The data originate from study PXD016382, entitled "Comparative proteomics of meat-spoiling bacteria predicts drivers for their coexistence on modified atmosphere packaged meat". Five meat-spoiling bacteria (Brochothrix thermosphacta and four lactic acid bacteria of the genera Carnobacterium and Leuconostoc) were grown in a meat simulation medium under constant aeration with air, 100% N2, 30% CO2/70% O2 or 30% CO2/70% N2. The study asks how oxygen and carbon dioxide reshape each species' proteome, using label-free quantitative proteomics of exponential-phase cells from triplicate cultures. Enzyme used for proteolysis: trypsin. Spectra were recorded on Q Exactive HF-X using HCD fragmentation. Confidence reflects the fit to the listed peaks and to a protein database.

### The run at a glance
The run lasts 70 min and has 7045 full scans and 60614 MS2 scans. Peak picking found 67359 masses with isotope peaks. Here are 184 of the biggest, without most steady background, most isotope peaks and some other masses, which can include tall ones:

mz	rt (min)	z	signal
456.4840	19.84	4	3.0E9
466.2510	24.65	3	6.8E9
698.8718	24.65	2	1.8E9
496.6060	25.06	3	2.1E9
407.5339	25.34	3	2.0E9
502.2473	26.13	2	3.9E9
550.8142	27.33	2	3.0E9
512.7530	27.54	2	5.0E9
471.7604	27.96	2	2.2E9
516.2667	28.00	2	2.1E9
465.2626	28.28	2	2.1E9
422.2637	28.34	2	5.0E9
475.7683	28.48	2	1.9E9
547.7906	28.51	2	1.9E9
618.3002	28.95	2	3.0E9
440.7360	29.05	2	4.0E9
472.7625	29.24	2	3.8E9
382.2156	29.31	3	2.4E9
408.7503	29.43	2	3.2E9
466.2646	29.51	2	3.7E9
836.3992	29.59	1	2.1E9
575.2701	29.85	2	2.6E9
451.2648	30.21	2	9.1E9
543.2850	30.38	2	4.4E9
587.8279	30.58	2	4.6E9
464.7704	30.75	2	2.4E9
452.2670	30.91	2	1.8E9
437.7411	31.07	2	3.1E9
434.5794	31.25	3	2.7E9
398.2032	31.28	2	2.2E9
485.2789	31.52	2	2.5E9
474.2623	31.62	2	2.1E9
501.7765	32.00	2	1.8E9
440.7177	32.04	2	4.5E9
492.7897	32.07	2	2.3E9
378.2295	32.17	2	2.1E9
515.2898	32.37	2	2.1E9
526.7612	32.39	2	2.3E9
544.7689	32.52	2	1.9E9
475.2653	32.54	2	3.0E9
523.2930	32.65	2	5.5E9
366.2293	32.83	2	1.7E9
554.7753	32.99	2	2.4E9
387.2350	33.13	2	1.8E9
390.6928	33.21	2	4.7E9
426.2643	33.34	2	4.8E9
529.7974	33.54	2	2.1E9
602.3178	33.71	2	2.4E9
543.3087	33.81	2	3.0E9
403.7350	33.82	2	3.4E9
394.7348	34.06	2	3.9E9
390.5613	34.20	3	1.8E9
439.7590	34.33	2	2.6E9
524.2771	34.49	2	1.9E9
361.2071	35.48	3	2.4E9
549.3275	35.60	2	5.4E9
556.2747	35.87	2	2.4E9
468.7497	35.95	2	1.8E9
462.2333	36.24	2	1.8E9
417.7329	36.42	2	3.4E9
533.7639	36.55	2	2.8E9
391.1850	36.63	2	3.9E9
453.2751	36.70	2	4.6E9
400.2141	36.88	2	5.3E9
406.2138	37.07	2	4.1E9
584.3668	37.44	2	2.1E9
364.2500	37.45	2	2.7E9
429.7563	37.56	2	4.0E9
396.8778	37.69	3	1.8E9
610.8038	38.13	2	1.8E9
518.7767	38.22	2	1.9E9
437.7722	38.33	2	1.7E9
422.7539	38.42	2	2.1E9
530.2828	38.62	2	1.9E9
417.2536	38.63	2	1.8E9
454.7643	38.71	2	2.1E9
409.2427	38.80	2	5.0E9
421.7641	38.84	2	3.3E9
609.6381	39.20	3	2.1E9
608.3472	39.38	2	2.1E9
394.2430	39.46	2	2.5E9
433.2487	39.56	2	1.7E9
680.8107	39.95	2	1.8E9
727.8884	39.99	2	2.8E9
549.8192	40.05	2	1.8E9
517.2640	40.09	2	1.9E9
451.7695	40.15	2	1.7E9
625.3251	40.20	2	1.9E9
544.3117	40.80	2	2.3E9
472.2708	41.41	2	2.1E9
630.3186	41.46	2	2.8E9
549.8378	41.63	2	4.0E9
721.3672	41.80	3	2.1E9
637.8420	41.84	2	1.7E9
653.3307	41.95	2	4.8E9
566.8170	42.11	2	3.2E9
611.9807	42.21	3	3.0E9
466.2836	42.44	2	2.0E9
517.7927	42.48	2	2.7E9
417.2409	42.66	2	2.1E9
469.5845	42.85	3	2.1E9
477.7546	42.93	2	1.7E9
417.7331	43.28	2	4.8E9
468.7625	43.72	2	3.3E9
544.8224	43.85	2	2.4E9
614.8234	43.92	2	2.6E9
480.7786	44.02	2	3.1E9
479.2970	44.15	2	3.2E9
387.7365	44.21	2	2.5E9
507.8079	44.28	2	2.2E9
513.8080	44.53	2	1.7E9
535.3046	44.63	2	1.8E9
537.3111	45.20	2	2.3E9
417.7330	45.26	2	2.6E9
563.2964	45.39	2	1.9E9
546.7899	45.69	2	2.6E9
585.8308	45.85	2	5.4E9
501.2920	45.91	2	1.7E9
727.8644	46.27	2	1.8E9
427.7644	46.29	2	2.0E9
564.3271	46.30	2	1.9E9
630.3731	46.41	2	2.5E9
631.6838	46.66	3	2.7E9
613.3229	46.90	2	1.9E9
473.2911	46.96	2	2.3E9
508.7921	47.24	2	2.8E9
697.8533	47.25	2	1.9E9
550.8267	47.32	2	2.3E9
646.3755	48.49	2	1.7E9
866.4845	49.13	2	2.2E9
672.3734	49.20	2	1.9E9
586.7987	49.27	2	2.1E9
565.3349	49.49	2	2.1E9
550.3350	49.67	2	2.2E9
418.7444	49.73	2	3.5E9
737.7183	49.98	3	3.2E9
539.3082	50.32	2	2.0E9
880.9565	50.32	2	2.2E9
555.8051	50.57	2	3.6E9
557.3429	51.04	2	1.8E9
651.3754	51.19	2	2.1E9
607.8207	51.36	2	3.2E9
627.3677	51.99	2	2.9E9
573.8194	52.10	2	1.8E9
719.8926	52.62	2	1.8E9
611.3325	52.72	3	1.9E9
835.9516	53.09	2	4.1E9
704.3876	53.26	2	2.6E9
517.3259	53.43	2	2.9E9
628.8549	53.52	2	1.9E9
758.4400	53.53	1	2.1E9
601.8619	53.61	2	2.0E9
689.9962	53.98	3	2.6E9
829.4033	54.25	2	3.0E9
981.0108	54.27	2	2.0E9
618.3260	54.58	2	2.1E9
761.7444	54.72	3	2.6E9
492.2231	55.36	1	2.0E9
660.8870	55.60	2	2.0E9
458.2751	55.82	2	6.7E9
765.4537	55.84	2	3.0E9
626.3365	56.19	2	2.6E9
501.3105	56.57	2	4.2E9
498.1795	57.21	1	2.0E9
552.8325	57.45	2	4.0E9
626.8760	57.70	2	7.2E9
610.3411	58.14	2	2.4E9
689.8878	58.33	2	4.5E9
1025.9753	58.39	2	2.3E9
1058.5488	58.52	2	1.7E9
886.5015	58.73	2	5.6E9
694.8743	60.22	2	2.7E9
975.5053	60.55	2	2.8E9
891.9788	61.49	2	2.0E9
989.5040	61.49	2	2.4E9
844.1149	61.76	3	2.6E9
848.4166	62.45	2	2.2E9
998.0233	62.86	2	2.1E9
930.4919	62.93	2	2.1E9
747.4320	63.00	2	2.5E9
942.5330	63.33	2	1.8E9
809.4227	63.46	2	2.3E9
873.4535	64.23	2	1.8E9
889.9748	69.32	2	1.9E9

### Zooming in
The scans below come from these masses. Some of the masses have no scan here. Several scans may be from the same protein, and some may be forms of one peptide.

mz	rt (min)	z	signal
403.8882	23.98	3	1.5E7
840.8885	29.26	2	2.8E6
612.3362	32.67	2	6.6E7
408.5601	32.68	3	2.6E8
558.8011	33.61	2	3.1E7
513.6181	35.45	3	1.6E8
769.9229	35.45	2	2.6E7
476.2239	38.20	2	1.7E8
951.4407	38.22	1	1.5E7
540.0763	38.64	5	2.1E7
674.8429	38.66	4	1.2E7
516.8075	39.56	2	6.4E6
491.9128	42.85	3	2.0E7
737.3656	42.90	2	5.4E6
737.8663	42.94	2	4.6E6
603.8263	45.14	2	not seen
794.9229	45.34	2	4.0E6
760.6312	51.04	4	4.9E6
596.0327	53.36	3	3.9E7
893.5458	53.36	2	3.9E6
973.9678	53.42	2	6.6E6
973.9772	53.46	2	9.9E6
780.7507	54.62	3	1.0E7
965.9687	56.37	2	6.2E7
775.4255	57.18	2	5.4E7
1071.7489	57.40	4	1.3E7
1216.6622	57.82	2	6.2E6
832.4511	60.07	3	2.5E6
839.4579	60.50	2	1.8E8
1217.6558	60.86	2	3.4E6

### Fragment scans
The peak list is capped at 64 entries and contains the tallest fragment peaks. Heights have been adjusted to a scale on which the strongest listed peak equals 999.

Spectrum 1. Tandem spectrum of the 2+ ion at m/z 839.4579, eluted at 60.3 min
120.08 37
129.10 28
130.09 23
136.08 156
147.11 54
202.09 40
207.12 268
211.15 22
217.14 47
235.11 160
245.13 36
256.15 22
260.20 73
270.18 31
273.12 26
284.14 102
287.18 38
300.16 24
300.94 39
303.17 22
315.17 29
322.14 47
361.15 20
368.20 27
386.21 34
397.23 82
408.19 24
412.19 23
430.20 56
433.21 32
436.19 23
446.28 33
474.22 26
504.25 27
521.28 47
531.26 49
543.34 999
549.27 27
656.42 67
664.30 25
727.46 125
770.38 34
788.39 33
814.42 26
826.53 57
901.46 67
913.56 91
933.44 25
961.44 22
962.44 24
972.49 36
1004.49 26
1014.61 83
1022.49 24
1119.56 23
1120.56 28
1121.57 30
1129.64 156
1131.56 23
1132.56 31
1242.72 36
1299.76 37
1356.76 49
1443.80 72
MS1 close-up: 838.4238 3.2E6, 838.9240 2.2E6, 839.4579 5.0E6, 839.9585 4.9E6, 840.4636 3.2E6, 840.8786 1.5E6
Assignment: AYSGGLDTSVAIPWLK (0.99)
Protein: Argininosuccinate synthase (argG, A0A9Q3XSK1)
Peak labels:
y(1)-H2O: 129.10
y(1)-NH3: 130.09
Y immonium: 136.08
y(1): 147.11
int. SGG: 202.09
a(2): 207.12
int. IP: 211.15
b(2): 235.11
int. PW-CO: 256.15
y(2): 260.20
int. PW: 284.14
int. SGGL: 315.17
b(3): 322.14
b(4)-H2O: 361.15
int. IPW: 397.23
a(5): 408.19
b(5): 436.19
y(3): 446.28
a(6): 521.28
y(4): 543.34
b(6): 549.27
y(5): 656.42
b(7): 664.30
y(6): 727.46
y(7): 826.53
y(8): 913.56
b(10)-H2O: 933.44
b(11)-H2O: 1004.49
y(9): 1014.61
b(11): 1022.49
y(10): 1129.64
y(11): 1242.72
y(12): 1299.76
y(13): 1356.76
y(14): 1443.80

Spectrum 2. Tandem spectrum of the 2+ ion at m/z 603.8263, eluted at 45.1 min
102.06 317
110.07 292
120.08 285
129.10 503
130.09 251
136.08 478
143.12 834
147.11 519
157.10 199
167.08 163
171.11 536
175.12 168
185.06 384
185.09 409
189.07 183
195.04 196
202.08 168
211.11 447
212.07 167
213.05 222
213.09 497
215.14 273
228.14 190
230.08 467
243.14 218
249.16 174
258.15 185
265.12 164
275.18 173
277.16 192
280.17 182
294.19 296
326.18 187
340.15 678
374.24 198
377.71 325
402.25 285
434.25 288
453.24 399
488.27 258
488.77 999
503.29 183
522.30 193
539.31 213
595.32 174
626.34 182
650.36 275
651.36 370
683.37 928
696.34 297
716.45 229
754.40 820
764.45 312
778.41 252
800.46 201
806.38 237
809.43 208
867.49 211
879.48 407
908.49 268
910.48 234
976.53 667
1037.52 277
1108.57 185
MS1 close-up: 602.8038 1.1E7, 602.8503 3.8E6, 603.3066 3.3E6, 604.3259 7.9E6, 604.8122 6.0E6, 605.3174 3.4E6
Assignment: LN[Ammonia-loss]ELAGSHGIGR (0.70) / something unlisted (0.30)
Protein: Argininosuccinate synthase (argG, A0A9Q3XSK1), if the peptide is right
Peak labels:
E immonium: 102.06
H immonium: 110.07
y(1): 175.12
b(2): 211.11
int. GIG: 228.14
b(3): 340.15
y(8)++: 377.71
y(4): 402.25
y(9)++: 434.25
b(4): 453.24
y(5): 539.31
y(6): 626.34
y(7): 683.37
y(8): 754.40
y(9): 867.49

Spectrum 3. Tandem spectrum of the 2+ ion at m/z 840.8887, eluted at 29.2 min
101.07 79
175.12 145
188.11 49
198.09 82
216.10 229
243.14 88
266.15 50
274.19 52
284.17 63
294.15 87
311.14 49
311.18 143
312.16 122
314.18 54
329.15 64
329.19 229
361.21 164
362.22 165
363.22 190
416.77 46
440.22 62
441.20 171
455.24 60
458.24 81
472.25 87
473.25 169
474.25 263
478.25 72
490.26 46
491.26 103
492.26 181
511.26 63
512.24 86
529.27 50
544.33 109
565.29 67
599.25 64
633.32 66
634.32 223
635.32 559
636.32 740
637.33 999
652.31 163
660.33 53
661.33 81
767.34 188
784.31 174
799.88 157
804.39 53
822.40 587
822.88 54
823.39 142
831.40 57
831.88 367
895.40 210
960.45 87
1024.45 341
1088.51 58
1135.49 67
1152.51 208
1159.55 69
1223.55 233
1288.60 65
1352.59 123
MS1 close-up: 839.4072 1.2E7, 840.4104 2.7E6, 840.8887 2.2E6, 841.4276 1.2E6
Assignment: QSIEAQEQDSSGM[Oxidation]VR (0.99)
Protein: Phosphate-binding protein (KIJ12_09015, A0A9Q3T099)
Peak labels:
a(1): 101.07
y(1): 175.12
a(2): 188.11
b(2)-H2O: 198.09
b(2): 216.10
y(2): 274.19
int. EAQ-H2O: 311.14
b(3)-H2O: 311.18
b(3)-NH3: 312.16
int. IEA: 314.18
int. EAQ: 329.15
b(3): 329.19
b(4)-H2O: 440.22
b(4)-NH3: 441.20
b(4): 458.24
y(4): 478.25
b(5)-H2O: 511.26
b(5)-NH3: 512.24
b(5): 529.27
y(5): 565.29
y(6): 652.31
y(7): 767.34
y(8)-CH4SO: 831.40
p-H2O++: 831.88
y(8): 895.40
y(9)-CH4SO: 960.45
y(9): 1024.45
y(10)-CH4SO: 1088.51
y(10)-NH3: 1135.49
y(10): 1152.51
y(11)-CH4SO: 1159.55
y(11): 1223.55
y(12)-CH4SO: 1288.60
y(12): 1352.59

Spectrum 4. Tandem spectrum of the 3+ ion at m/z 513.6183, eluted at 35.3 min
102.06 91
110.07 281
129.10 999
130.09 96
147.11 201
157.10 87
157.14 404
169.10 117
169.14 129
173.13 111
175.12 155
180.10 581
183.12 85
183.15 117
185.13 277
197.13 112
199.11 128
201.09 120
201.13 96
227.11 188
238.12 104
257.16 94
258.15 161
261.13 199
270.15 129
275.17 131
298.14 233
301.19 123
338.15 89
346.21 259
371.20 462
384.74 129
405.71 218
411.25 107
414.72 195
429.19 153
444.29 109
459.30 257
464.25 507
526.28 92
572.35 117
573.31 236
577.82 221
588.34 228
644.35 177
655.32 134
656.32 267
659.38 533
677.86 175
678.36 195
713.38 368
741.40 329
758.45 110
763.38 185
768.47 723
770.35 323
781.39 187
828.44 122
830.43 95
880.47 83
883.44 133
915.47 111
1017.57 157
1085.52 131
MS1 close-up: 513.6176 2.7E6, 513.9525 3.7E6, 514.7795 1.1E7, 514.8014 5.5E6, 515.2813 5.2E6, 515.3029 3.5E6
Assignment: LAAEHGTTVAELAQK (0.99)
Protein: LysM peptidoglycan-binding domain-containing protein (KIJ12_05095, A0A9Q3SX15)
Peak labels:
E immonium: 102.06
H immonium: 110.07
y(1)-H2O: 129.10
y(1)-NH3: 130.09
y(1): 147.11
a(2): 157.14
b(2): 185.13
y(2)-H2O: 257.16
y(2)-NH3: 258.15
y(2): 275.17
int. AEH: 338.15
y(3): 346.21
y(4): 459.30
y(11)++: 577.82
y(5): 588.34
y(6): 659.38
y(13)++: 677.86
y(13)++ iso1: 678.36
y(14)++: 713.38
y(7): 758.45
b(8)-H2O: 763.38
b(8): 781.39
b(9): 880.47
y(10): 1017.57

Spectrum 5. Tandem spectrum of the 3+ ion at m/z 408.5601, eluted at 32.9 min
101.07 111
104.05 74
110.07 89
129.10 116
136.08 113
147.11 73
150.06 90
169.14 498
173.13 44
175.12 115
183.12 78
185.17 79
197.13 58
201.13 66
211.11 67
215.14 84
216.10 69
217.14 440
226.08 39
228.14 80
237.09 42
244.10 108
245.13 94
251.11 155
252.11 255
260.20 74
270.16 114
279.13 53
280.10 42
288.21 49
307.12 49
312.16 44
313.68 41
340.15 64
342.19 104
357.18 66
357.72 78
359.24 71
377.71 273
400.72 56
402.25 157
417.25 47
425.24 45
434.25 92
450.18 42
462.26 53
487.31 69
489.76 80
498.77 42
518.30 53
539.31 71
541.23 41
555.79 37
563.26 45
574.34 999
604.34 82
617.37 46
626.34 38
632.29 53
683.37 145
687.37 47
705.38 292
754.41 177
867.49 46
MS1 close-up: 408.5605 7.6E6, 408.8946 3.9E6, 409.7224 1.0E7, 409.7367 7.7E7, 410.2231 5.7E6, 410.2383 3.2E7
Assignment: LNELAGSHGIGR (0.99)
Protein: Argininosuccinate synthase (argG, A0A9Q3XSK1)
Peak labels:
H immonium: 110.07
y(1): 175.12
b(2)-NH3: 211.11
int. AGS: 216.10
b(2): 228.14
y(5)++: 270.16
y(6)++: 313.68
b(3)-NH3: 340.15
y(7)++: 342.19
b(3): 357.18
y(8)++: 377.71
y(4): 402.25
y(9)-H2O++: 425.24
y(9)++: 434.25
y(10)-H2O++: 489.76
y(10)++: 498.77
y(5): 539.31
y(11)++: 555.79
y(6): 626.34
y(7): 683.37
y(8): 754.41
y(9): 867.49

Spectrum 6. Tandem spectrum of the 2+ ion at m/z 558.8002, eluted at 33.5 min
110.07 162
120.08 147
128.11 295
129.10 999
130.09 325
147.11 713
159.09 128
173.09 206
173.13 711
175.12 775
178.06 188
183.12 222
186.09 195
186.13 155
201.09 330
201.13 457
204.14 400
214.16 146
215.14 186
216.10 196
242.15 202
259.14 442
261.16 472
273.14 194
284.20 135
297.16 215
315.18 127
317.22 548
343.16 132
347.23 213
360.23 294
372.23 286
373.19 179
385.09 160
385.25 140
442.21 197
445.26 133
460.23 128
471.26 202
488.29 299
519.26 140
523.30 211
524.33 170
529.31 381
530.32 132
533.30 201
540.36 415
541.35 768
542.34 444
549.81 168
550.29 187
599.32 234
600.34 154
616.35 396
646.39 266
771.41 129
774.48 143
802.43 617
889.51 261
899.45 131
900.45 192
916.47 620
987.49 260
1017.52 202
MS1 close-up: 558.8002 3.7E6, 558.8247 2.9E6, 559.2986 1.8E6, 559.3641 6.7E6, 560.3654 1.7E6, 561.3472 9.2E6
Assignment: VTNWQQVGGK (0.99)
Protein: Phosphate-binding protein (KIJ12_09015, A0A9Q3T099)
Peak labels:
y(1)-H2O: 129.10
y(1)-NH3: 130.09
y(1): 147.11
W immonium: 159.09
a(2): 173.13
b(2)-H2O: 183.12
y(2)-H2O: 186.13
b(2): 201.13
y(2): 204.14
y(3): 261.16
b(3)-H2O: 297.16
y(4): 360.23
y(5)-NH3: 471.26
y(5): 488.29
p-NH3++: 550.29
y(6)-NH3: 599.32
y(6): 616.35
y(7): 802.43
y(8)-NH3: 899.45
y(8): 916.47
y(9): 1017.52
Probable second peptide in the scan: AGVDKLADTVK, 2+, precursor 558.83. Ions: b(4) 343.16, y(3) 347.23, y(5) 533.30, y(6) 646.39, y(7) 774.48, y(8) 889.51

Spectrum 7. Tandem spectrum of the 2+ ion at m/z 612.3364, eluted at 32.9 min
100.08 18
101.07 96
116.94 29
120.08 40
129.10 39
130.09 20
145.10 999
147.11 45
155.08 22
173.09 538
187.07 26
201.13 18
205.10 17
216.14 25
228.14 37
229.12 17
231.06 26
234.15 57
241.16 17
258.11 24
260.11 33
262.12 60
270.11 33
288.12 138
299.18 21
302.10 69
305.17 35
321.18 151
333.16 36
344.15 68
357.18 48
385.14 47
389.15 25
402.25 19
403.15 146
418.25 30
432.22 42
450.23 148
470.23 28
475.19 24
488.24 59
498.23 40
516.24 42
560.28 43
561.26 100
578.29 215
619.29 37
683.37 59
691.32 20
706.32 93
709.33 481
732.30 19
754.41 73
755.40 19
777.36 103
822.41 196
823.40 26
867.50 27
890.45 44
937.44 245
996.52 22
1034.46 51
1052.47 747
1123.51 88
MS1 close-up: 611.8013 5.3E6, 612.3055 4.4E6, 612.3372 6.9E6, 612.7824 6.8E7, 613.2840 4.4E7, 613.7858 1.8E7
The same neutral mass as scan 5, in a different charge state and at about the same time. Shared peaks include that scan's b(2), b(3), y(4), y(7), y(8) and y(9).
Assignment: LNELAGSHGIGR (0.90)
Protein: Argininosuccinate synthase (argG, A0A9Q3XSK1)
Peak labels:
b(2): 228.14
y(6)-NH3++: 305.17
b(3): 357.18
y(4): 402.25
b(10)-NH3++: 488.24
y(7): 683.37
y(8): 754.41
b(8): 822.41
y(9): 867.50
y(10): 996.52
Probable second peptide in the scan: TADDLMQESSK, 2+, precursor 612.78. Ions: y(1) 147.11, b(2) 173.09, y(2) 234.15, b(3) 288.12, y(3) 321.18, b(4) 403.15, y(4) 450.23, b(5) 516.24, y(5) 578.29, y(6) 709.33, y(8) 937.44, y(9) 1052.47, y(10) 1123.51

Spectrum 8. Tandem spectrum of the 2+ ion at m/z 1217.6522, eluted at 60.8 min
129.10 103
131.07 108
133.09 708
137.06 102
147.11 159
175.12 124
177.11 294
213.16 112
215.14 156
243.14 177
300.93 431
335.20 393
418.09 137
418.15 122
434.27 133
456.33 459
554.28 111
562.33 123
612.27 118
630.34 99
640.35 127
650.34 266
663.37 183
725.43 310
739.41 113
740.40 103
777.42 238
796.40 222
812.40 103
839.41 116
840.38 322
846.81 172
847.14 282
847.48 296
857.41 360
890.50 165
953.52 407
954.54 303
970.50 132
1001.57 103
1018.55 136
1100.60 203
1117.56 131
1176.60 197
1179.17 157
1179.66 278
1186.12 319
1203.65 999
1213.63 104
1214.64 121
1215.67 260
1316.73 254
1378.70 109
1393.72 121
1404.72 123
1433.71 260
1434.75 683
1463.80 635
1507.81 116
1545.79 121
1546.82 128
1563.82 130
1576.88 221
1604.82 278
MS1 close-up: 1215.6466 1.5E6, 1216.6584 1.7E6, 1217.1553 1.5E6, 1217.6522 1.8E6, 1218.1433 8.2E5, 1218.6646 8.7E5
Assignment: N[Deamidated]GIENTNLIFIGQQLNTQVSTK with an M+1 precursor (0.70) / NGIEN[Deamidated]TNLIFIGQQLNTQVSTK with an M+1 precursor (0.10) / NGIENTN[Deamidated]LIFIGQQLNTQVSTK with an M+1 precursor (0.10)
Protein: LysM peptidoglycan-binding domain-containing protein (KIJ12_05095, A0A9Q3SX15)
Peak labels for the first candidate:
y(1)-H2O: 129.10
y(1): 147.11
y(3): 335.20
y(4): 434.27
y(5): 562.33
b(6)-H2O: 612.27
y(6): 663.37
y(7): 777.42
b(8)-H2O: 839.41
b(8)-NH3: 840.38
b(8): 857.41
y(8): 890.50
b(9): 970.50
y(9): 1018.55
b(10): 1117.56
y(11): 1203.65
b(11)-NH3: 1213.63
b(11)-NH3 iso1: 1214.64
y(12): 1316.73
y(13): 1463.80
y(14): 1576.88

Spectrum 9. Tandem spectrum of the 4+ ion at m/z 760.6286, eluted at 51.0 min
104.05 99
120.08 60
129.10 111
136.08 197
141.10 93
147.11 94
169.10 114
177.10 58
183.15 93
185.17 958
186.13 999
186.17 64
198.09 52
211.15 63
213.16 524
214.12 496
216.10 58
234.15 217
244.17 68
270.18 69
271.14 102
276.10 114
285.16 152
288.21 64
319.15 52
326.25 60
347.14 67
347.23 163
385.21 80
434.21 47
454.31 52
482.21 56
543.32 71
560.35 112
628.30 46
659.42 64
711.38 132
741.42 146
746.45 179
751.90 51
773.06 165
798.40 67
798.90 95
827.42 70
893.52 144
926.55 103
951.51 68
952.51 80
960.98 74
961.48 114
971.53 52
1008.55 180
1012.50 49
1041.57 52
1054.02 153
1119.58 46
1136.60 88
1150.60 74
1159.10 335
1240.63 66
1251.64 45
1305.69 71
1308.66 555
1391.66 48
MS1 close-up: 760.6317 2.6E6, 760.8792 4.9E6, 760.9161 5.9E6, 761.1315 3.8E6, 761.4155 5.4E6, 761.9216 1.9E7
Assignment: NVASGMYPIWSYEHVYTN[Deamidated]GKPTPEVAK (0.90)
Protein: Phosphate-binding protein (KIJ12_09015, A0A9Q3T099)
Peak labels:
M immonium: 104.05
y(1)-H2O: 129.10
Y immonium: 136.08
y(1): 147.11
a(2): 186.13
int. ASG-H2O: 198.09
b(2): 214.12
int. ASG: 216.10
int. SGM: 276.10
b(3): 285.16
int. ASGM: 347.14
y(5): 543.32
y(7): 741.42
y(20)+++: 773.06
y(21)+++: 827.42
y(9): 926.55
y(17)++: 960.98
y(17)++ iso1: 961.48
y(10): 1041.57
y(18)++: 1054.02
y(20)++: 1159.10
y(21)++: 1240.63
y(12): 1305.69

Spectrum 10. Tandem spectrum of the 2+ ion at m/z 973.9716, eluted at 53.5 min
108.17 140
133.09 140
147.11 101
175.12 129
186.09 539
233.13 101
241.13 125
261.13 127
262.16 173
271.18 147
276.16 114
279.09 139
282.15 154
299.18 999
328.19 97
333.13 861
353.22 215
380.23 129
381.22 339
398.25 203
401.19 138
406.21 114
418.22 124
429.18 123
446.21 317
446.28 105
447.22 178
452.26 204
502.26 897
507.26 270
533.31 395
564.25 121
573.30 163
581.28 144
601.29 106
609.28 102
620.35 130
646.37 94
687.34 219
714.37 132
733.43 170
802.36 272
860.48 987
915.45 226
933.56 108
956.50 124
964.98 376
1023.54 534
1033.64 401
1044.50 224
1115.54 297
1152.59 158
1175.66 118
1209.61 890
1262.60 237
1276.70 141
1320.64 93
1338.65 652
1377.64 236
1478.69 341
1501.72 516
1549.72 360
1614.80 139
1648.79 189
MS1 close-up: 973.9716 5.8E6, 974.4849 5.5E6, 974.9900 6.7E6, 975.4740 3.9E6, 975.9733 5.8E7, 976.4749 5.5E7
Assignment: ANM[Oxidation]LYEGEYPMVSALSR (0.99)
Protein: Argininosuccinate synthase (argG, A0A9Q3XSK1)
Peak labels:
y(1): 175.12
b(2): 186.09
y(2): 262.16
b(3): 333.13
a(4): 418.22
b(4)-NH3: 429.18
b(4): 446.21
y(4): 446.28
y(5): 533.31
a(5): 581.28
b(5): 609.28
y(8): 860.48
y(9): 1023.54
y(10): 1152.59
y(11): 1209.61
y(12)-H2O: 1320.64
y(12): 1338.65
y(13): 1501.72
y(14): 1614.80

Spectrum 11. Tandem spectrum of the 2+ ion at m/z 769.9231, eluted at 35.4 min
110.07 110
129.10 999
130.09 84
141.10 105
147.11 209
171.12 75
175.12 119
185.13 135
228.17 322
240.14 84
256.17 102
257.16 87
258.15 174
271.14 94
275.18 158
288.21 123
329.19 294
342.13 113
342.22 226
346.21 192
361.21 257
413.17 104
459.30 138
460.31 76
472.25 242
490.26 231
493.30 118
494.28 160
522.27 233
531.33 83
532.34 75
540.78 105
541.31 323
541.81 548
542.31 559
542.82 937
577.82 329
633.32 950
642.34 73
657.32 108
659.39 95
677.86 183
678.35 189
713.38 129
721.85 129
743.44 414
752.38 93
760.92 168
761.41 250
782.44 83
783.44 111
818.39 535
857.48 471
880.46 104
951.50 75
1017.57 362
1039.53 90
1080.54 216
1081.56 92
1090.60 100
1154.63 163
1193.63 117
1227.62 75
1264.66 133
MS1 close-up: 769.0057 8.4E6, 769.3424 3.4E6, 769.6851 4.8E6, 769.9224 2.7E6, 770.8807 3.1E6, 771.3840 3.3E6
Same neutral mass as scan 4, at another charge and at about the same time. The peaks in common include scan 4's y(1), y(2), y(3), y(4), y(10), y(11)++, y(13)++ and y(14)++.
Assignment: LAAEHGTTVAELAQK (0.99)
Protein: LysM peptidoglycan-binding domain-containing protein (KIJ12_05095, A0A9Q3SX15)
Peak labels:
H immonium: 110.07
y(1)-H2O: 129.10
y(1)-NH3: 130.09
y(1): 147.11
b(2): 185.13
a(3): 228.17
b(3): 256.17
y(2)-H2O: 257.16
y(2)-NH3: 258.15
y(2): 275.18
y(3)-NH3: 329.19
y(3): 346.21
y(4): 459.30
a(5): 494.28
b(5): 522.27
b(11)++: 540.78
y(11)++: 577.82
y(12)++: 642.34
y(13)++: 677.86
y(14)++: 713.38
p-H2O++: 760.92
p-NH3++: 761.41
b(9): 880.46
b(10): 951.50
y(10): 1017.57
b(11): 1080.54
y(11): 1154.63
b(12): 1193.63
b(13): 1264.66

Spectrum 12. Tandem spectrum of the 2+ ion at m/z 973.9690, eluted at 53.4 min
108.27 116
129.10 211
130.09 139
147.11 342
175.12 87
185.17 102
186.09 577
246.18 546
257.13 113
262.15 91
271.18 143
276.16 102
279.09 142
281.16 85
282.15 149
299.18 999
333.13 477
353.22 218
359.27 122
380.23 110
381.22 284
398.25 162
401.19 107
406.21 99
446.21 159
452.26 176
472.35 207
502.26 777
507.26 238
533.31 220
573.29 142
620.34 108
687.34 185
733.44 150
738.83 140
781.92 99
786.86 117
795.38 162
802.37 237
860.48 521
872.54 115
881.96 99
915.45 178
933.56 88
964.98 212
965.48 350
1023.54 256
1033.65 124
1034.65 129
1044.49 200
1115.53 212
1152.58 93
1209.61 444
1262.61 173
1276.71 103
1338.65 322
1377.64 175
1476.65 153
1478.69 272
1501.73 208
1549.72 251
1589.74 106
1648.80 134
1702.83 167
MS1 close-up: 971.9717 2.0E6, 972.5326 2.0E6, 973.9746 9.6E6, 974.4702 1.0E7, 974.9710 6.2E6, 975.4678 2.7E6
Same precursor as scan 10 and at about the same time. Recurring here: that scan's y(2), y(5), y(8), y(9), y(10), y(11), y(12) and y(13).
Assignment: ANM[Oxidation]LYEGEYPMVSALSR (0.99)
Protein: Argininosuccinate synthase (argG, A0A9Q3XSK1)
Peak labels:
y(1): 175.12
b(2): 186.09
y(2): 262.15
b(3): 333.13
b(4): 446.21
y(5): 533.31
y(8): 860.48
y(9): 1023.54
y(10): 1152.58
y(11): 1209.61
y(12): 1338.65
y(13): 1501.73

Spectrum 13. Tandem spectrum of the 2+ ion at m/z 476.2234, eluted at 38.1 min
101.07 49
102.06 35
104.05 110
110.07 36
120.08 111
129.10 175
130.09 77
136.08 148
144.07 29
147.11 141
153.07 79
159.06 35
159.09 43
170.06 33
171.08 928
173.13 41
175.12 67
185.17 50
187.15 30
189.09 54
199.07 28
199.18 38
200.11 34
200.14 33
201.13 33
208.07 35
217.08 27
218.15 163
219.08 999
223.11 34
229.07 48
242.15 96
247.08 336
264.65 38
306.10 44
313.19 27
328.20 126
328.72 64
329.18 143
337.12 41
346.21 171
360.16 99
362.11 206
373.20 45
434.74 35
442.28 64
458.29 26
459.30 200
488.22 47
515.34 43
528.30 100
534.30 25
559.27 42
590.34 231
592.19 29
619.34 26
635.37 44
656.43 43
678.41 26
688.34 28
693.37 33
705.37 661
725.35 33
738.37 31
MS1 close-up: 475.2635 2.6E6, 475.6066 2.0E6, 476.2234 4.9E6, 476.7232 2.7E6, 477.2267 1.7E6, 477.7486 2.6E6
Assignment: DMDMIQAK (0.99)
Protein: Argininosuccinate synthase (argG, A0A9Q3XSK1)
Peak labels:
Q immonium: 101.07
M immonium: 104.05
y(1)-H2O: 129.10
y(1)-NH3: 130.09
y(1): 147.11
int. QA: 200.11
y(2)-H2O: 200.14
y(2)-NH3: 201.13
y(2): 218.15
a(2): 219.08
b(2)-H2O: 229.07
int. IQ: 242.15
b(2): 247.08
int. IQA: 313.19
y(3)-H2O: 328.20
y(3)-NH3: 329.18
y(3): 346.21
int. DMI: 360.16
b(3): 362.11
int. MIQ: 373.20
y(4): 459.30
int. DMIQ: 488.22
y(5): 590.34
y(6)-NH3: 688.34
y(6): 705.37

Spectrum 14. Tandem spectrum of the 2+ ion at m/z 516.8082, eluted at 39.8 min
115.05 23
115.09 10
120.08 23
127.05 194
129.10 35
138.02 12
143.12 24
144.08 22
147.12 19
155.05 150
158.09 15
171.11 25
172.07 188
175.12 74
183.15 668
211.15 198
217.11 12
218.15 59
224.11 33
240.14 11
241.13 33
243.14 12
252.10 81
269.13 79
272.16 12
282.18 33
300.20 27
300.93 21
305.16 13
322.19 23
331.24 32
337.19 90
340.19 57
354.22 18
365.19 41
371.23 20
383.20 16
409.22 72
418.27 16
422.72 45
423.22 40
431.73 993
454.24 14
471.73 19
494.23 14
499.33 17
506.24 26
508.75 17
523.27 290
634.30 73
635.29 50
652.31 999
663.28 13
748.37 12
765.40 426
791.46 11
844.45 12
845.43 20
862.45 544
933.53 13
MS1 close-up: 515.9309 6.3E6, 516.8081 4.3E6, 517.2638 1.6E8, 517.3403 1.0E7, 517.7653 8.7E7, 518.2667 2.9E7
Assignment: no peptide assigned

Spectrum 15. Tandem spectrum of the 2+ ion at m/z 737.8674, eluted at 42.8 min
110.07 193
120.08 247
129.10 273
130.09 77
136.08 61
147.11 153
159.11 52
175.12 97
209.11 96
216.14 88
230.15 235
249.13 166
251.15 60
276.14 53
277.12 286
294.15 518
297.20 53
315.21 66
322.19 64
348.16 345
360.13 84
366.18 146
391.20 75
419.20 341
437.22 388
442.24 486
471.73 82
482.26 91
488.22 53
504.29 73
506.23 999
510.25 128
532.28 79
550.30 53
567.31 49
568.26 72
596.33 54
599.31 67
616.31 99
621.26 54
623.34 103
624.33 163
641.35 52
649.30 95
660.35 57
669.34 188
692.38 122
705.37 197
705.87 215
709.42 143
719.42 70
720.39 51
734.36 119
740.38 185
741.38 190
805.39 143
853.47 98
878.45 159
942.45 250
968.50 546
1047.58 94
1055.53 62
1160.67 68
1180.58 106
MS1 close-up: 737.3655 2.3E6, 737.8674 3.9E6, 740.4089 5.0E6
Assignment: FEAAIHALDPDM[Oxidation]K with an M+1 precursor (0.99)
Protein: Argininosuccinate synthase (argG, A0A9Q3XSK1)
Peak labels:
H immonium: 110.07
F immonium: 120.08
y(1)-H2O: 129.10
y(1)-NH3: 130.09
y(1): 147.11
int. HA: 209.11
y(2)-CH4SO: 230.15
a(2): 249.13
int. IH: 251.15
y(2)-H2O: 276.14
b(2): 277.12
y(2): 294.15
int. AIH: 322.19
b(3): 348.16
int. PDM[Oxidation]: 360.13
a(4): 391.20
b(4): 419.20
int. HALD: 437.22
y(4)-CH4SO: 442.24
y(8)++: 471.73
y(4)-H2O: 488.22
a(5): 504.29
y(4): 506.23
b(5): 532.28
y(11)-CH4SO++: 567.31
y(11)++: 599.31
y(5): 621.26
a(6): 641.35
b(6): 669.34
p-CH4SO++: 705.37
p-CH4SO++ iso1: 705.87
b(7): 740.38
y(7)-CH4SO: 741.38
y(7): 805.39
b(8): 853.47
y(8)-CH4SO: 878.45
y(8): 942.45
b(9): 968.50
y(9): 1055.53
b(11): 1180.58

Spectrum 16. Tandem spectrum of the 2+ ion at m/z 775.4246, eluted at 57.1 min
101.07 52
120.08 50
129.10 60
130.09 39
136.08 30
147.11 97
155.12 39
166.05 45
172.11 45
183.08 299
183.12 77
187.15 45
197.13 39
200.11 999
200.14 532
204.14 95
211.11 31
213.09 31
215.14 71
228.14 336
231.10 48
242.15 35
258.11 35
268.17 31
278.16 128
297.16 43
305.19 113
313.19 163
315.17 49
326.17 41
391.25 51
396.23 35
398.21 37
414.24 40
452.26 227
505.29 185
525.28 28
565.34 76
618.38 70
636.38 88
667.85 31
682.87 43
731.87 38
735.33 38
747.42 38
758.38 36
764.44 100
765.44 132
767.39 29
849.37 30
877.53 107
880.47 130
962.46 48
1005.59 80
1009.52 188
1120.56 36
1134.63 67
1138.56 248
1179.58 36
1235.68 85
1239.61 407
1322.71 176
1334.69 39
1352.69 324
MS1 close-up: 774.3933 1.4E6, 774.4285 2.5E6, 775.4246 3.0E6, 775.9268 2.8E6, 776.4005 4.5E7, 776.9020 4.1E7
Assignment: NLSTEQLQAIFTGK (0.99)
Protein: Phosphate-binding protein (KIJ12_09015, A0A9Q3T099)
Peak labels:
Q immonium: 101.07
F immonium: 120.08
y(1)-H2O: 129.10
y(1)-NH3: 130.09
y(1): 147.11
a(2): 200.14
y(2): 204.14
b(2)-NH3: 211.11
b(2): 228.14
b(3)-H2O: 297.16
y(3): 305.19
b(3): 315.17
b(4)-H2O: 398.21
y(4): 452.26
y(5): 565.34
y(6)-H2O: 618.38
y(6): 636.38
y(7)-NH3: 747.42
y(7): 764.44
y(8): 877.53
y(9): 1005.59
y(10): 1134.63
y(11): 1235.68
y(12): 1322.71
Probable second peptide in the scan: AQLTEEDFINIMK, 2+, precursor 776.40. Ions: b(2) 200.11, y(2) 278.16, b(3) 313.19, y(3) 391.25, b(4) 414.24, y(4) 505.29, y(6) 765.44, y(7) 880.47, y(8) 1009.52, y(9) 1138.56, y(10) 1239.61, y(11) 1352.69

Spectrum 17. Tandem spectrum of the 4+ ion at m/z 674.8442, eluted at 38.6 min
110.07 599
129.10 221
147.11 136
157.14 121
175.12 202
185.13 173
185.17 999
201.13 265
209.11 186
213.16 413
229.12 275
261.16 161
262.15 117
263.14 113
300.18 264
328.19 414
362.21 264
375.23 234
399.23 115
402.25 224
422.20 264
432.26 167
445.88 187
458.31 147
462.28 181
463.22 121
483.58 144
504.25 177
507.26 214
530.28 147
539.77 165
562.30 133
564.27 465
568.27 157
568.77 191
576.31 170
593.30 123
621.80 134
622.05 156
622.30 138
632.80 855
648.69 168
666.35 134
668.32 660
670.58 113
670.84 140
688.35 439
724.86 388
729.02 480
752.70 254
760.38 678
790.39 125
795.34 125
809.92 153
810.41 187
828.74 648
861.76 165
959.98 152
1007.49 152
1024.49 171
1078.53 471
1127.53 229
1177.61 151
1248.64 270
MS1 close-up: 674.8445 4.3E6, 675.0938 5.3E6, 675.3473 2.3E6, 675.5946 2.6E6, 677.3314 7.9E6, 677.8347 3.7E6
Assignment: LVDIAHENDAVAIAHGSTGHGNDQVR (0.99)
Protein: Argininosuccinate synthase (argG, A0A9Q3XSK1)
Peak labels:
H immonium: 110.07
int. IA-CO: 157.14
y(1): 175.12
int. IA: 185.13
a(2): 185.17
int. DI-CO: 201.13
int. AH: 209.11
b(2): 213.16
int. DI: 229.12
b(3): 328.19
int. VDIA: 399.23
y(3): 402.25
y(12)+++: 422.20
y(13)+++: 445.88
y(14)+++: 483.58
b(9)++: 504.25
y(15)+++: 507.26
b(10)++: 539.77
y(11)++: 564.27
y(24)++++: 621.80
y(24)++++ iso1: 622.05
y(24)++++ iso2: 622.30
y(12)++: 632.80
y(13)++: 668.32
p-NH3++++: 670.58
y(6): 688.35
y(14)++: 724.86
y(21)+++: 729.02
y(22)+++: 752.70
y(15)++: 760.38
y(23)+++: 790.39
y(16)++: 809.92
y(16)++ iso1: 810.41
y(24)+++: 828.74
y(25)+++: 861.76
y(19)++: 959.98
b(9): 1007.49
y(20)++: 1024.49
b(10): 1078.53
y(11): 1127.53
b(11): 1177.61
b(12): 1248.64

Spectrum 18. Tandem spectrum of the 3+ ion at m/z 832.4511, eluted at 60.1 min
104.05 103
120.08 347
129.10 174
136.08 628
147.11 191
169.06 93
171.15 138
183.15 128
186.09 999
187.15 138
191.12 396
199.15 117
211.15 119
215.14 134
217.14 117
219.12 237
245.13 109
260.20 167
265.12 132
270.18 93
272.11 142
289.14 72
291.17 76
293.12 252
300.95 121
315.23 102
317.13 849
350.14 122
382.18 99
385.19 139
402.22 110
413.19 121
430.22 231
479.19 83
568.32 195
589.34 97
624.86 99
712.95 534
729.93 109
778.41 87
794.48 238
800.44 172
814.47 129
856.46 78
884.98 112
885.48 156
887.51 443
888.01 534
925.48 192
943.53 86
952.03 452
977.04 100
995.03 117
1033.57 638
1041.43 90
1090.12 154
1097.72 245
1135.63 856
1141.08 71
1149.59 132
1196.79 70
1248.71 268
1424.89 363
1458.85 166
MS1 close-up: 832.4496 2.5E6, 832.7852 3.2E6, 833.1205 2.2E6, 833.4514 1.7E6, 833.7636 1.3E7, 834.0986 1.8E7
Assignment: ANMLYEGEYPMVSALSRPLIIK (0.99)
Protein: Argininosuccinate synthase (argG, A0A9Q3XSK1)
Peak labels:
M immonium: 104.05
y(1)-H2O: 129.10
Y immonium: 136.08
y(1): 147.11
b(2)-NH3: 169.06
int. PL-CO: 183.15
b(2): 186.09
y(3)++: 187.15
int. PL: 211.15
int. ML-CO: 217.14
int. ML: 245.13
y(2): 260.20
int. YE-CO: 265.12
a(3): 289.14
int. YE: 293.12
b(3): 317.13
int. YEG: 350.14
a(4): 402.22
b(4)-NH3: 413.19
b(4): 430.22
int. YEGE: 479.19
y(13)++: 712.95
y(14)++: 794.48
y(16)++: 887.51
y(16)++ iso1: 888.01
y(17)-NH3++: 943.53
y(17)++: 952.03
y(18)++: 1033.57
y(19)++: 1090.12
y(10): 1097.72
y(11): 1196.79
y(13): 1424.89

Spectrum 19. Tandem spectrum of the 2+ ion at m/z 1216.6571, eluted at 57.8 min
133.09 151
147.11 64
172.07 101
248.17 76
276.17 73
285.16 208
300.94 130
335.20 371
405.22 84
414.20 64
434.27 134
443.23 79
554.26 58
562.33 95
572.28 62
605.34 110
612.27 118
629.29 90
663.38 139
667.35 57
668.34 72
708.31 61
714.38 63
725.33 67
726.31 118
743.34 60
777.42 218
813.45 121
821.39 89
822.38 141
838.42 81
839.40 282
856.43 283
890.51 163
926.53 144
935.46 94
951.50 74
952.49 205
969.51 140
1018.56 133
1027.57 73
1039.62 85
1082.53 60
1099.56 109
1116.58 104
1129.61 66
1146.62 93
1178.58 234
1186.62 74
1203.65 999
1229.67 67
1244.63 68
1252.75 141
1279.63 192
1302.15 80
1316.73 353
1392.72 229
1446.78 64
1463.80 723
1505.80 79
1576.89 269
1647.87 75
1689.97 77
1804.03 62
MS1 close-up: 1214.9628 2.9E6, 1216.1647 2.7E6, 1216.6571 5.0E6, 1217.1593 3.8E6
Assignment: NGIENTNLIFIGQQLNTQVSTK (0.99)
Protein: LysM peptidoglycan-binding domain-containing protein (KIJ12_05095, A0A9Q3SX15)
Peak labels:
y(1): 147.11
b(2): 172.07
y(2): 248.17
b(3): 285.16
y(3): 335.20
b(4): 414.20
y(4): 434.27
int. NTNL: 443.23
y(5): 562.33
b(6)-NH3: 612.27
b(6): 629.29
y(6): 663.38
b(7)-H2O: 725.33
b(7)-NH3: 726.31
b(7): 743.34
y(7): 777.42
b(8)-H2O: 838.42
b(8)-NH3: 839.40
b(8): 856.43
y(8): 890.51
b(9)-H2O: 951.50
b(9)-NH3: 952.49
b(9): 969.51
y(9): 1018.56
b(10)-NH3: 1099.56
b(10): 1116.58
y(10)-NH3: 1129.61
y(10): 1146.62
y(11)-NH3: 1186.62
y(11): 1203.65
b(11): 1229.67
y(12): 1316.73
y(13)-NH3: 1446.78
y(13): 1463.80
y(14): 1576.89
y(15): 1689.97
y(16): 1804.03
Probable second peptide in the scan: IVLTQEELILTGSNSDISIETR, 2+, precursor 1216.17. Ions: y(2) 276.17, y(3) 405.22, y(5) 605.34, b(7) 813.45, b(8) 926.53, y(11) 1178.58, y(12) 1279.63, y(13) 1392.72, y(14) 1505.80

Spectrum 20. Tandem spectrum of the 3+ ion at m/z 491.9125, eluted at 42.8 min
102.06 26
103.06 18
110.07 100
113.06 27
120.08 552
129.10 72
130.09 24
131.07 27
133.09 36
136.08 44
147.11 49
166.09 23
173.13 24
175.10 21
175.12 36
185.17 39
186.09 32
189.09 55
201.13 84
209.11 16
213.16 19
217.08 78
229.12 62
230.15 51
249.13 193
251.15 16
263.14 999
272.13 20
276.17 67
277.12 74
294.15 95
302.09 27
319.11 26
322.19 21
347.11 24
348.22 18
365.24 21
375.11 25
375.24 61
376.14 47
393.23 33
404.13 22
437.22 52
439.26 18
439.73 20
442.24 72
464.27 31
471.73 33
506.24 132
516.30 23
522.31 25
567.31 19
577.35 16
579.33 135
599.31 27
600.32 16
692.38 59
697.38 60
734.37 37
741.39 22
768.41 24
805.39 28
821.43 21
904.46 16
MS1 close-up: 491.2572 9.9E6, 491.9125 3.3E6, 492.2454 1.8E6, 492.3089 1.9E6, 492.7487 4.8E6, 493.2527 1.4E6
Assignment: FEAAIHALDPDM[Oxidation]K (0.99)
Protein: Argininosuccinate synthase (argG, A0A9Q3XSK1)
Peak labels:
E immonium: 102.06
H immonium: 110.07
F immonium: 120.08
y(1)-H2O: 129.10
y(1)-NH3: 130.09
y(1): 147.11
y(2)-CH4SO: 230.15
a(2): 249.13
int. EAA: 272.13
b(2): 277.12
y(2): 294.15
int. AIH: 322.19
int. AAIH: 393.23
int. HALD: 437.22
y(8)-CH4SO++: 439.73
y(4)-CH4SO: 442.24
y(8)++: 471.73
y(4): 506.24
y(11)-CH4SO++: 567.31
y(11)++: 599.31
y(7)-CH4SO: 741.39
y(7): 805.39

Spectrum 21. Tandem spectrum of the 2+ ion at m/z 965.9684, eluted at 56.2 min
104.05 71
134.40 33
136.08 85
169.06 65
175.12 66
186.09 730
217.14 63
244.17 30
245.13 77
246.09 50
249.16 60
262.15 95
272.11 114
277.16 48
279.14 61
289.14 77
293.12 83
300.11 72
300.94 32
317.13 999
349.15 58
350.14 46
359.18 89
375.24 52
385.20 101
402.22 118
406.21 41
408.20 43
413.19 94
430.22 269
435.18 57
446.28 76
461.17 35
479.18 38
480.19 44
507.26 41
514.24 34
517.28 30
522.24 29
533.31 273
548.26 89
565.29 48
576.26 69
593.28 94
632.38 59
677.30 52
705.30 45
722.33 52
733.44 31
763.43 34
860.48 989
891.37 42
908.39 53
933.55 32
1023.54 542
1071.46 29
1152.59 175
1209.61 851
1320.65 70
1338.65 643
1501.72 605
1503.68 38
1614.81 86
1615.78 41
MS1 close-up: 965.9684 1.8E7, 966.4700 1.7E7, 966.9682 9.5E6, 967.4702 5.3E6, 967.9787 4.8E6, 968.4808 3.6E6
Relative to scan 12, this peptide measures about 16.00 Da lighter. The peaks in common include that scan's y(2), y(5), y(8), y(9), y(10), y(11), y(12) and y(13). Moved by the same mass: scan 12's b(3) to 317.13, b(4) to 430.22.
Assignment: ANMLYEGEYPMVSALSR (0.99)
Protein: Argininosuccinate synthase (argG, A0A9Q3XSK1)
Peak labels:
M immonium: 104.05
Y immonium: 136.08
b(2)-NH3: 169.06
y(1): 175.12
b(2): 186.09
int. ML-CO: 217.14
int. ML: 245.13
int. NM: 246.09
int. LY-CO: 249.16
y(2): 262.15
int. LY: 277.16
a(3): 289.14
int. YE: 293.12
b(3)-NH3: 300.11
b(3): 317.13
int. YEG: 350.14
int. NML: 359.18
y(3): 375.24
a(4): 402.22
int. MLY: 408.20
b(4)-NH3: 413.19
b(4): 430.22
y(4): 446.28
int. NMLY: 522.24
y(5): 533.31
a(5): 565.29
b(5)-NH3: 576.26
b(5): 593.28
y(6): 632.38
b(6)-NH3: 705.30
b(6): 722.33
y(8): 860.48
b(8)-NH3: 891.37
b(8): 908.39
y(9): 1023.54
b(9): 1071.46
y(10): 1152.59
y(11): 1209.61
y(12)-H2O: 1320.65
y(12): 1338.65
y(13): 1501.72
y(14): 1614.81

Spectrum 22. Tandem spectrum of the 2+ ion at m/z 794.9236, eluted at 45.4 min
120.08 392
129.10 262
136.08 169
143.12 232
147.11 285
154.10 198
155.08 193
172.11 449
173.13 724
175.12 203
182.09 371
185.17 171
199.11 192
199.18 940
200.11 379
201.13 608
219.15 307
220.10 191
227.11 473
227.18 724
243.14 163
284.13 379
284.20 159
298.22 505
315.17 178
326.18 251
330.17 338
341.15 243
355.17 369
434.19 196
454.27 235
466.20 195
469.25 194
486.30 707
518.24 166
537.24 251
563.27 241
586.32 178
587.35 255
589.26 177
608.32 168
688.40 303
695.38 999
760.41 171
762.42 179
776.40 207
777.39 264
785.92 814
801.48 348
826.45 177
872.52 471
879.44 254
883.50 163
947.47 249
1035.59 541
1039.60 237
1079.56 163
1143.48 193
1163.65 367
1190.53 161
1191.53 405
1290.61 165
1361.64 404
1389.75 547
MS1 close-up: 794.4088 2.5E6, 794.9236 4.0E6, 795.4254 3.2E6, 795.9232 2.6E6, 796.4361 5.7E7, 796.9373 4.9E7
Assignment: QAPEGAYALTTPIEK (0.99)
Protein: Argininosuccinate synthase (argG, A0A9Q3XSK1)
Peak labels:
y(1)-H2O: 129.10
Y immonium: 136.08
y(1): 147.11
a(2): 172.11
b(2)-H2O: 182.09
b(2): 200.11
int. PEG: 284.13
int. APEG: 355.17
b(5)-NH3: 466.20
y(4): 486.30
b(6)-NH3: 537.24
y(5): 587.35
y(6): 688.40
y(13)++: 695.38
p-H2O++: 785.92
y(7): 801.48
y(8): 872.52
y(9): 1035.59
y(11): 1163.65
y(13): 1389.75

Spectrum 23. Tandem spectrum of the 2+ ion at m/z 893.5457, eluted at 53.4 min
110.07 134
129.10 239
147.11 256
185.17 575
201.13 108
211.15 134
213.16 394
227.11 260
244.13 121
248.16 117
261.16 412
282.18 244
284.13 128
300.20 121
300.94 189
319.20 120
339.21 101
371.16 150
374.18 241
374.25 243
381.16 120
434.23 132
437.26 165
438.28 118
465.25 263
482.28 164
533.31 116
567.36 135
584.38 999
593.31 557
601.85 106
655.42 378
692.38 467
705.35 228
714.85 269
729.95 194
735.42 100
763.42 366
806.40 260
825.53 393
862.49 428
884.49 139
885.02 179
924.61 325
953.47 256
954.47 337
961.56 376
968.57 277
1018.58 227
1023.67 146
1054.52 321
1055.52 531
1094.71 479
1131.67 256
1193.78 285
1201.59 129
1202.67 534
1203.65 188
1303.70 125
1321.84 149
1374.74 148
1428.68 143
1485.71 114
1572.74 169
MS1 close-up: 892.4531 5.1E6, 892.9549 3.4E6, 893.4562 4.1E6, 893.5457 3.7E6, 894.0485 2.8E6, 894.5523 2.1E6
Assignment: LVDHQVAVVGIAPLLNK (0.99)
Protein: Phosphate-binding protein (KIJ12_09015, A0A9Q3T099)
Peak labels:
H immonium: 110.07
y(1)-H2O: 129.10
y(1): 147.11
a(2): 185.17
int. PL: 211.15
b(2): 213.16
y(2)-NH3: 244.13
y(2): 261.16
int. IAP: 282.18
a(3): 300.20
int. GIAP: 339.21
y(3): 374.25
int. DHQ: 381.16
a(4): 437.26
int. PLLN: 438.28
b(4): 465.25
y(5)-NH3: 567.36
y(5): 584.38
b(5): 593.31
b(12)++: 601.85
y(6): 655.42
b(6): 692.38
y(14)++: 729.95
a(7): 735.42
b(7): 763.42
y(8): 825.53
b(8): 862.49
b(9): 961.56
b(10): 1018.58
y(10): 1023.67
y(11): 1094.71
b(11): 1131.67
y(12): 1193.78
y(13): 1321.84
Probable second peptide in the scan: VLSGPEFTFTGDVDATK, 2+, precursor 892.45. Ions: y(2) 248.16, y(3) 319.20, y(4) 434.23, y(7) 705.35, y(8) 806.40, y(9) 953.47, y(10) 1054.52, y(11) 1201.59

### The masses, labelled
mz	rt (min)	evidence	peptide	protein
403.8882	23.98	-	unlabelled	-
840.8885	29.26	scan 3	QSIEAQEQDSSGM[Oxidation]VR	Phosphate-binding protein (A0A9Q3T099)
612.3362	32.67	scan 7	LNELAGSHGIGR	argG
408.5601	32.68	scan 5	LNELAGSHGIGR	argG
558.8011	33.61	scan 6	VTNWQQVGGK	Phosphate-binding protein (A0A9Q3T099)
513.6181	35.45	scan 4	LAAEHGTTVAELAQK	LysM peptidoglycan-binding domain-containing protein (A0A9Q3SX15)
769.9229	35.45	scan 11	LAAEHGTTVAELAQK	LysM peptidoglycan-binding domain-containing protein (A0A9Q3SX15)
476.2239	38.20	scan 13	DMDMIQAK	argG
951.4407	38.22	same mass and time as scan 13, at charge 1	DMDMIQAK	argG
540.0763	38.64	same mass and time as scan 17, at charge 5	LVDIAHENDAVAIAHGSTGHGNDQVR	argG
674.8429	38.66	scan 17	LVDIAHENDAVAIAHGSTGHGNDQVR	argG
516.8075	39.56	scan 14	unlabelled	-
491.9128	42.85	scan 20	FEAAIHALDPDM[Oxidation]K	argG
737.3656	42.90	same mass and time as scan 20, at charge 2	FEAAIHALDPDM[Oxidation]K	argG
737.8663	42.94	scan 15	FEAAIHALDPDM[Oxidation]K with an M+1 precursor	argG
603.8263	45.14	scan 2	LN[Ammonia-loss]ELAGSHGIGR (uncertain)	argG, if the peptide is right
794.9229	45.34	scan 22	QAPEGAYALTTPIEK	argG
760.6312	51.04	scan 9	NVASGMYPIWSYEHVYTN[Deamidated]GKPTPEVAK	Phosphate-binding protein (A0A9Q3T099)
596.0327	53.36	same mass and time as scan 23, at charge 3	LVDHQVAVVGIAPLLNK	Phosphate-binding protein (A0A9Q3T099)
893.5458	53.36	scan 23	LVDHQVAVVGIAPLLNK	Phosphate-binding protein (A0A9Q3T099)
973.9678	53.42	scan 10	ANM[Oxidation]LYEGEYPMVSALSR	argG
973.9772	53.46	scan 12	ANM[Oxidation]LYEGEYPMVSALSR	argG
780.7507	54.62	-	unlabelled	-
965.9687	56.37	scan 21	ANMLYEGEYPMVSALSR	argG
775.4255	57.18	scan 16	NLSTEQLQAIFTGK	Phosphate-binding protein (A0A9Q3T099)
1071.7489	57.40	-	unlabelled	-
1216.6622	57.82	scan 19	NGIENTNLIFIGQQLNTQVSTK	LysM peptidoglycan-binding domain-containing protein (A0A9Q3SX15)
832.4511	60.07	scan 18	ANMLYEGEYPMVSALSRPLIIK	argG
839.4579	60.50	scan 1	AYSGGLDTSVAIPWLK	argG
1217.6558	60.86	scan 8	N[Deamidated]GIENTNLIFIGQQLNTQVSTK with an M+1 precursor (uncertain)	LysM peptidoglycan-binding domain-containing protein (A0A9Q3SX15)

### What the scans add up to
- Scans 1, 5, 7, 10, 12, 13, 15, 17, 18, 20, 21 and 22: 8 peptides of Argininosuccinate synthase (argG, A0A9Q3XSK1). These scans cover residues 8-23, 42-49, 78-99, 101-139, 195-209 and 243-254 of its 408 residues. Scan 2 may belong here too.
- Scans 3, 6, 9, 16 and 23: 5 peptides of Phosphate-binding protein (KIJ12_09015, A0A9Q3T099). These scans cover residues 105-121, 127-150, 178-192 and 228-254 of its 300 residues.
- Scans 4, 8, 11 and 19: 2 peptides of LysM peptidoglycan-binding domain-containing protein (KIJ12_05095, A0A9Q3SX15). These scans cover residues 40-76 of its 162 residues.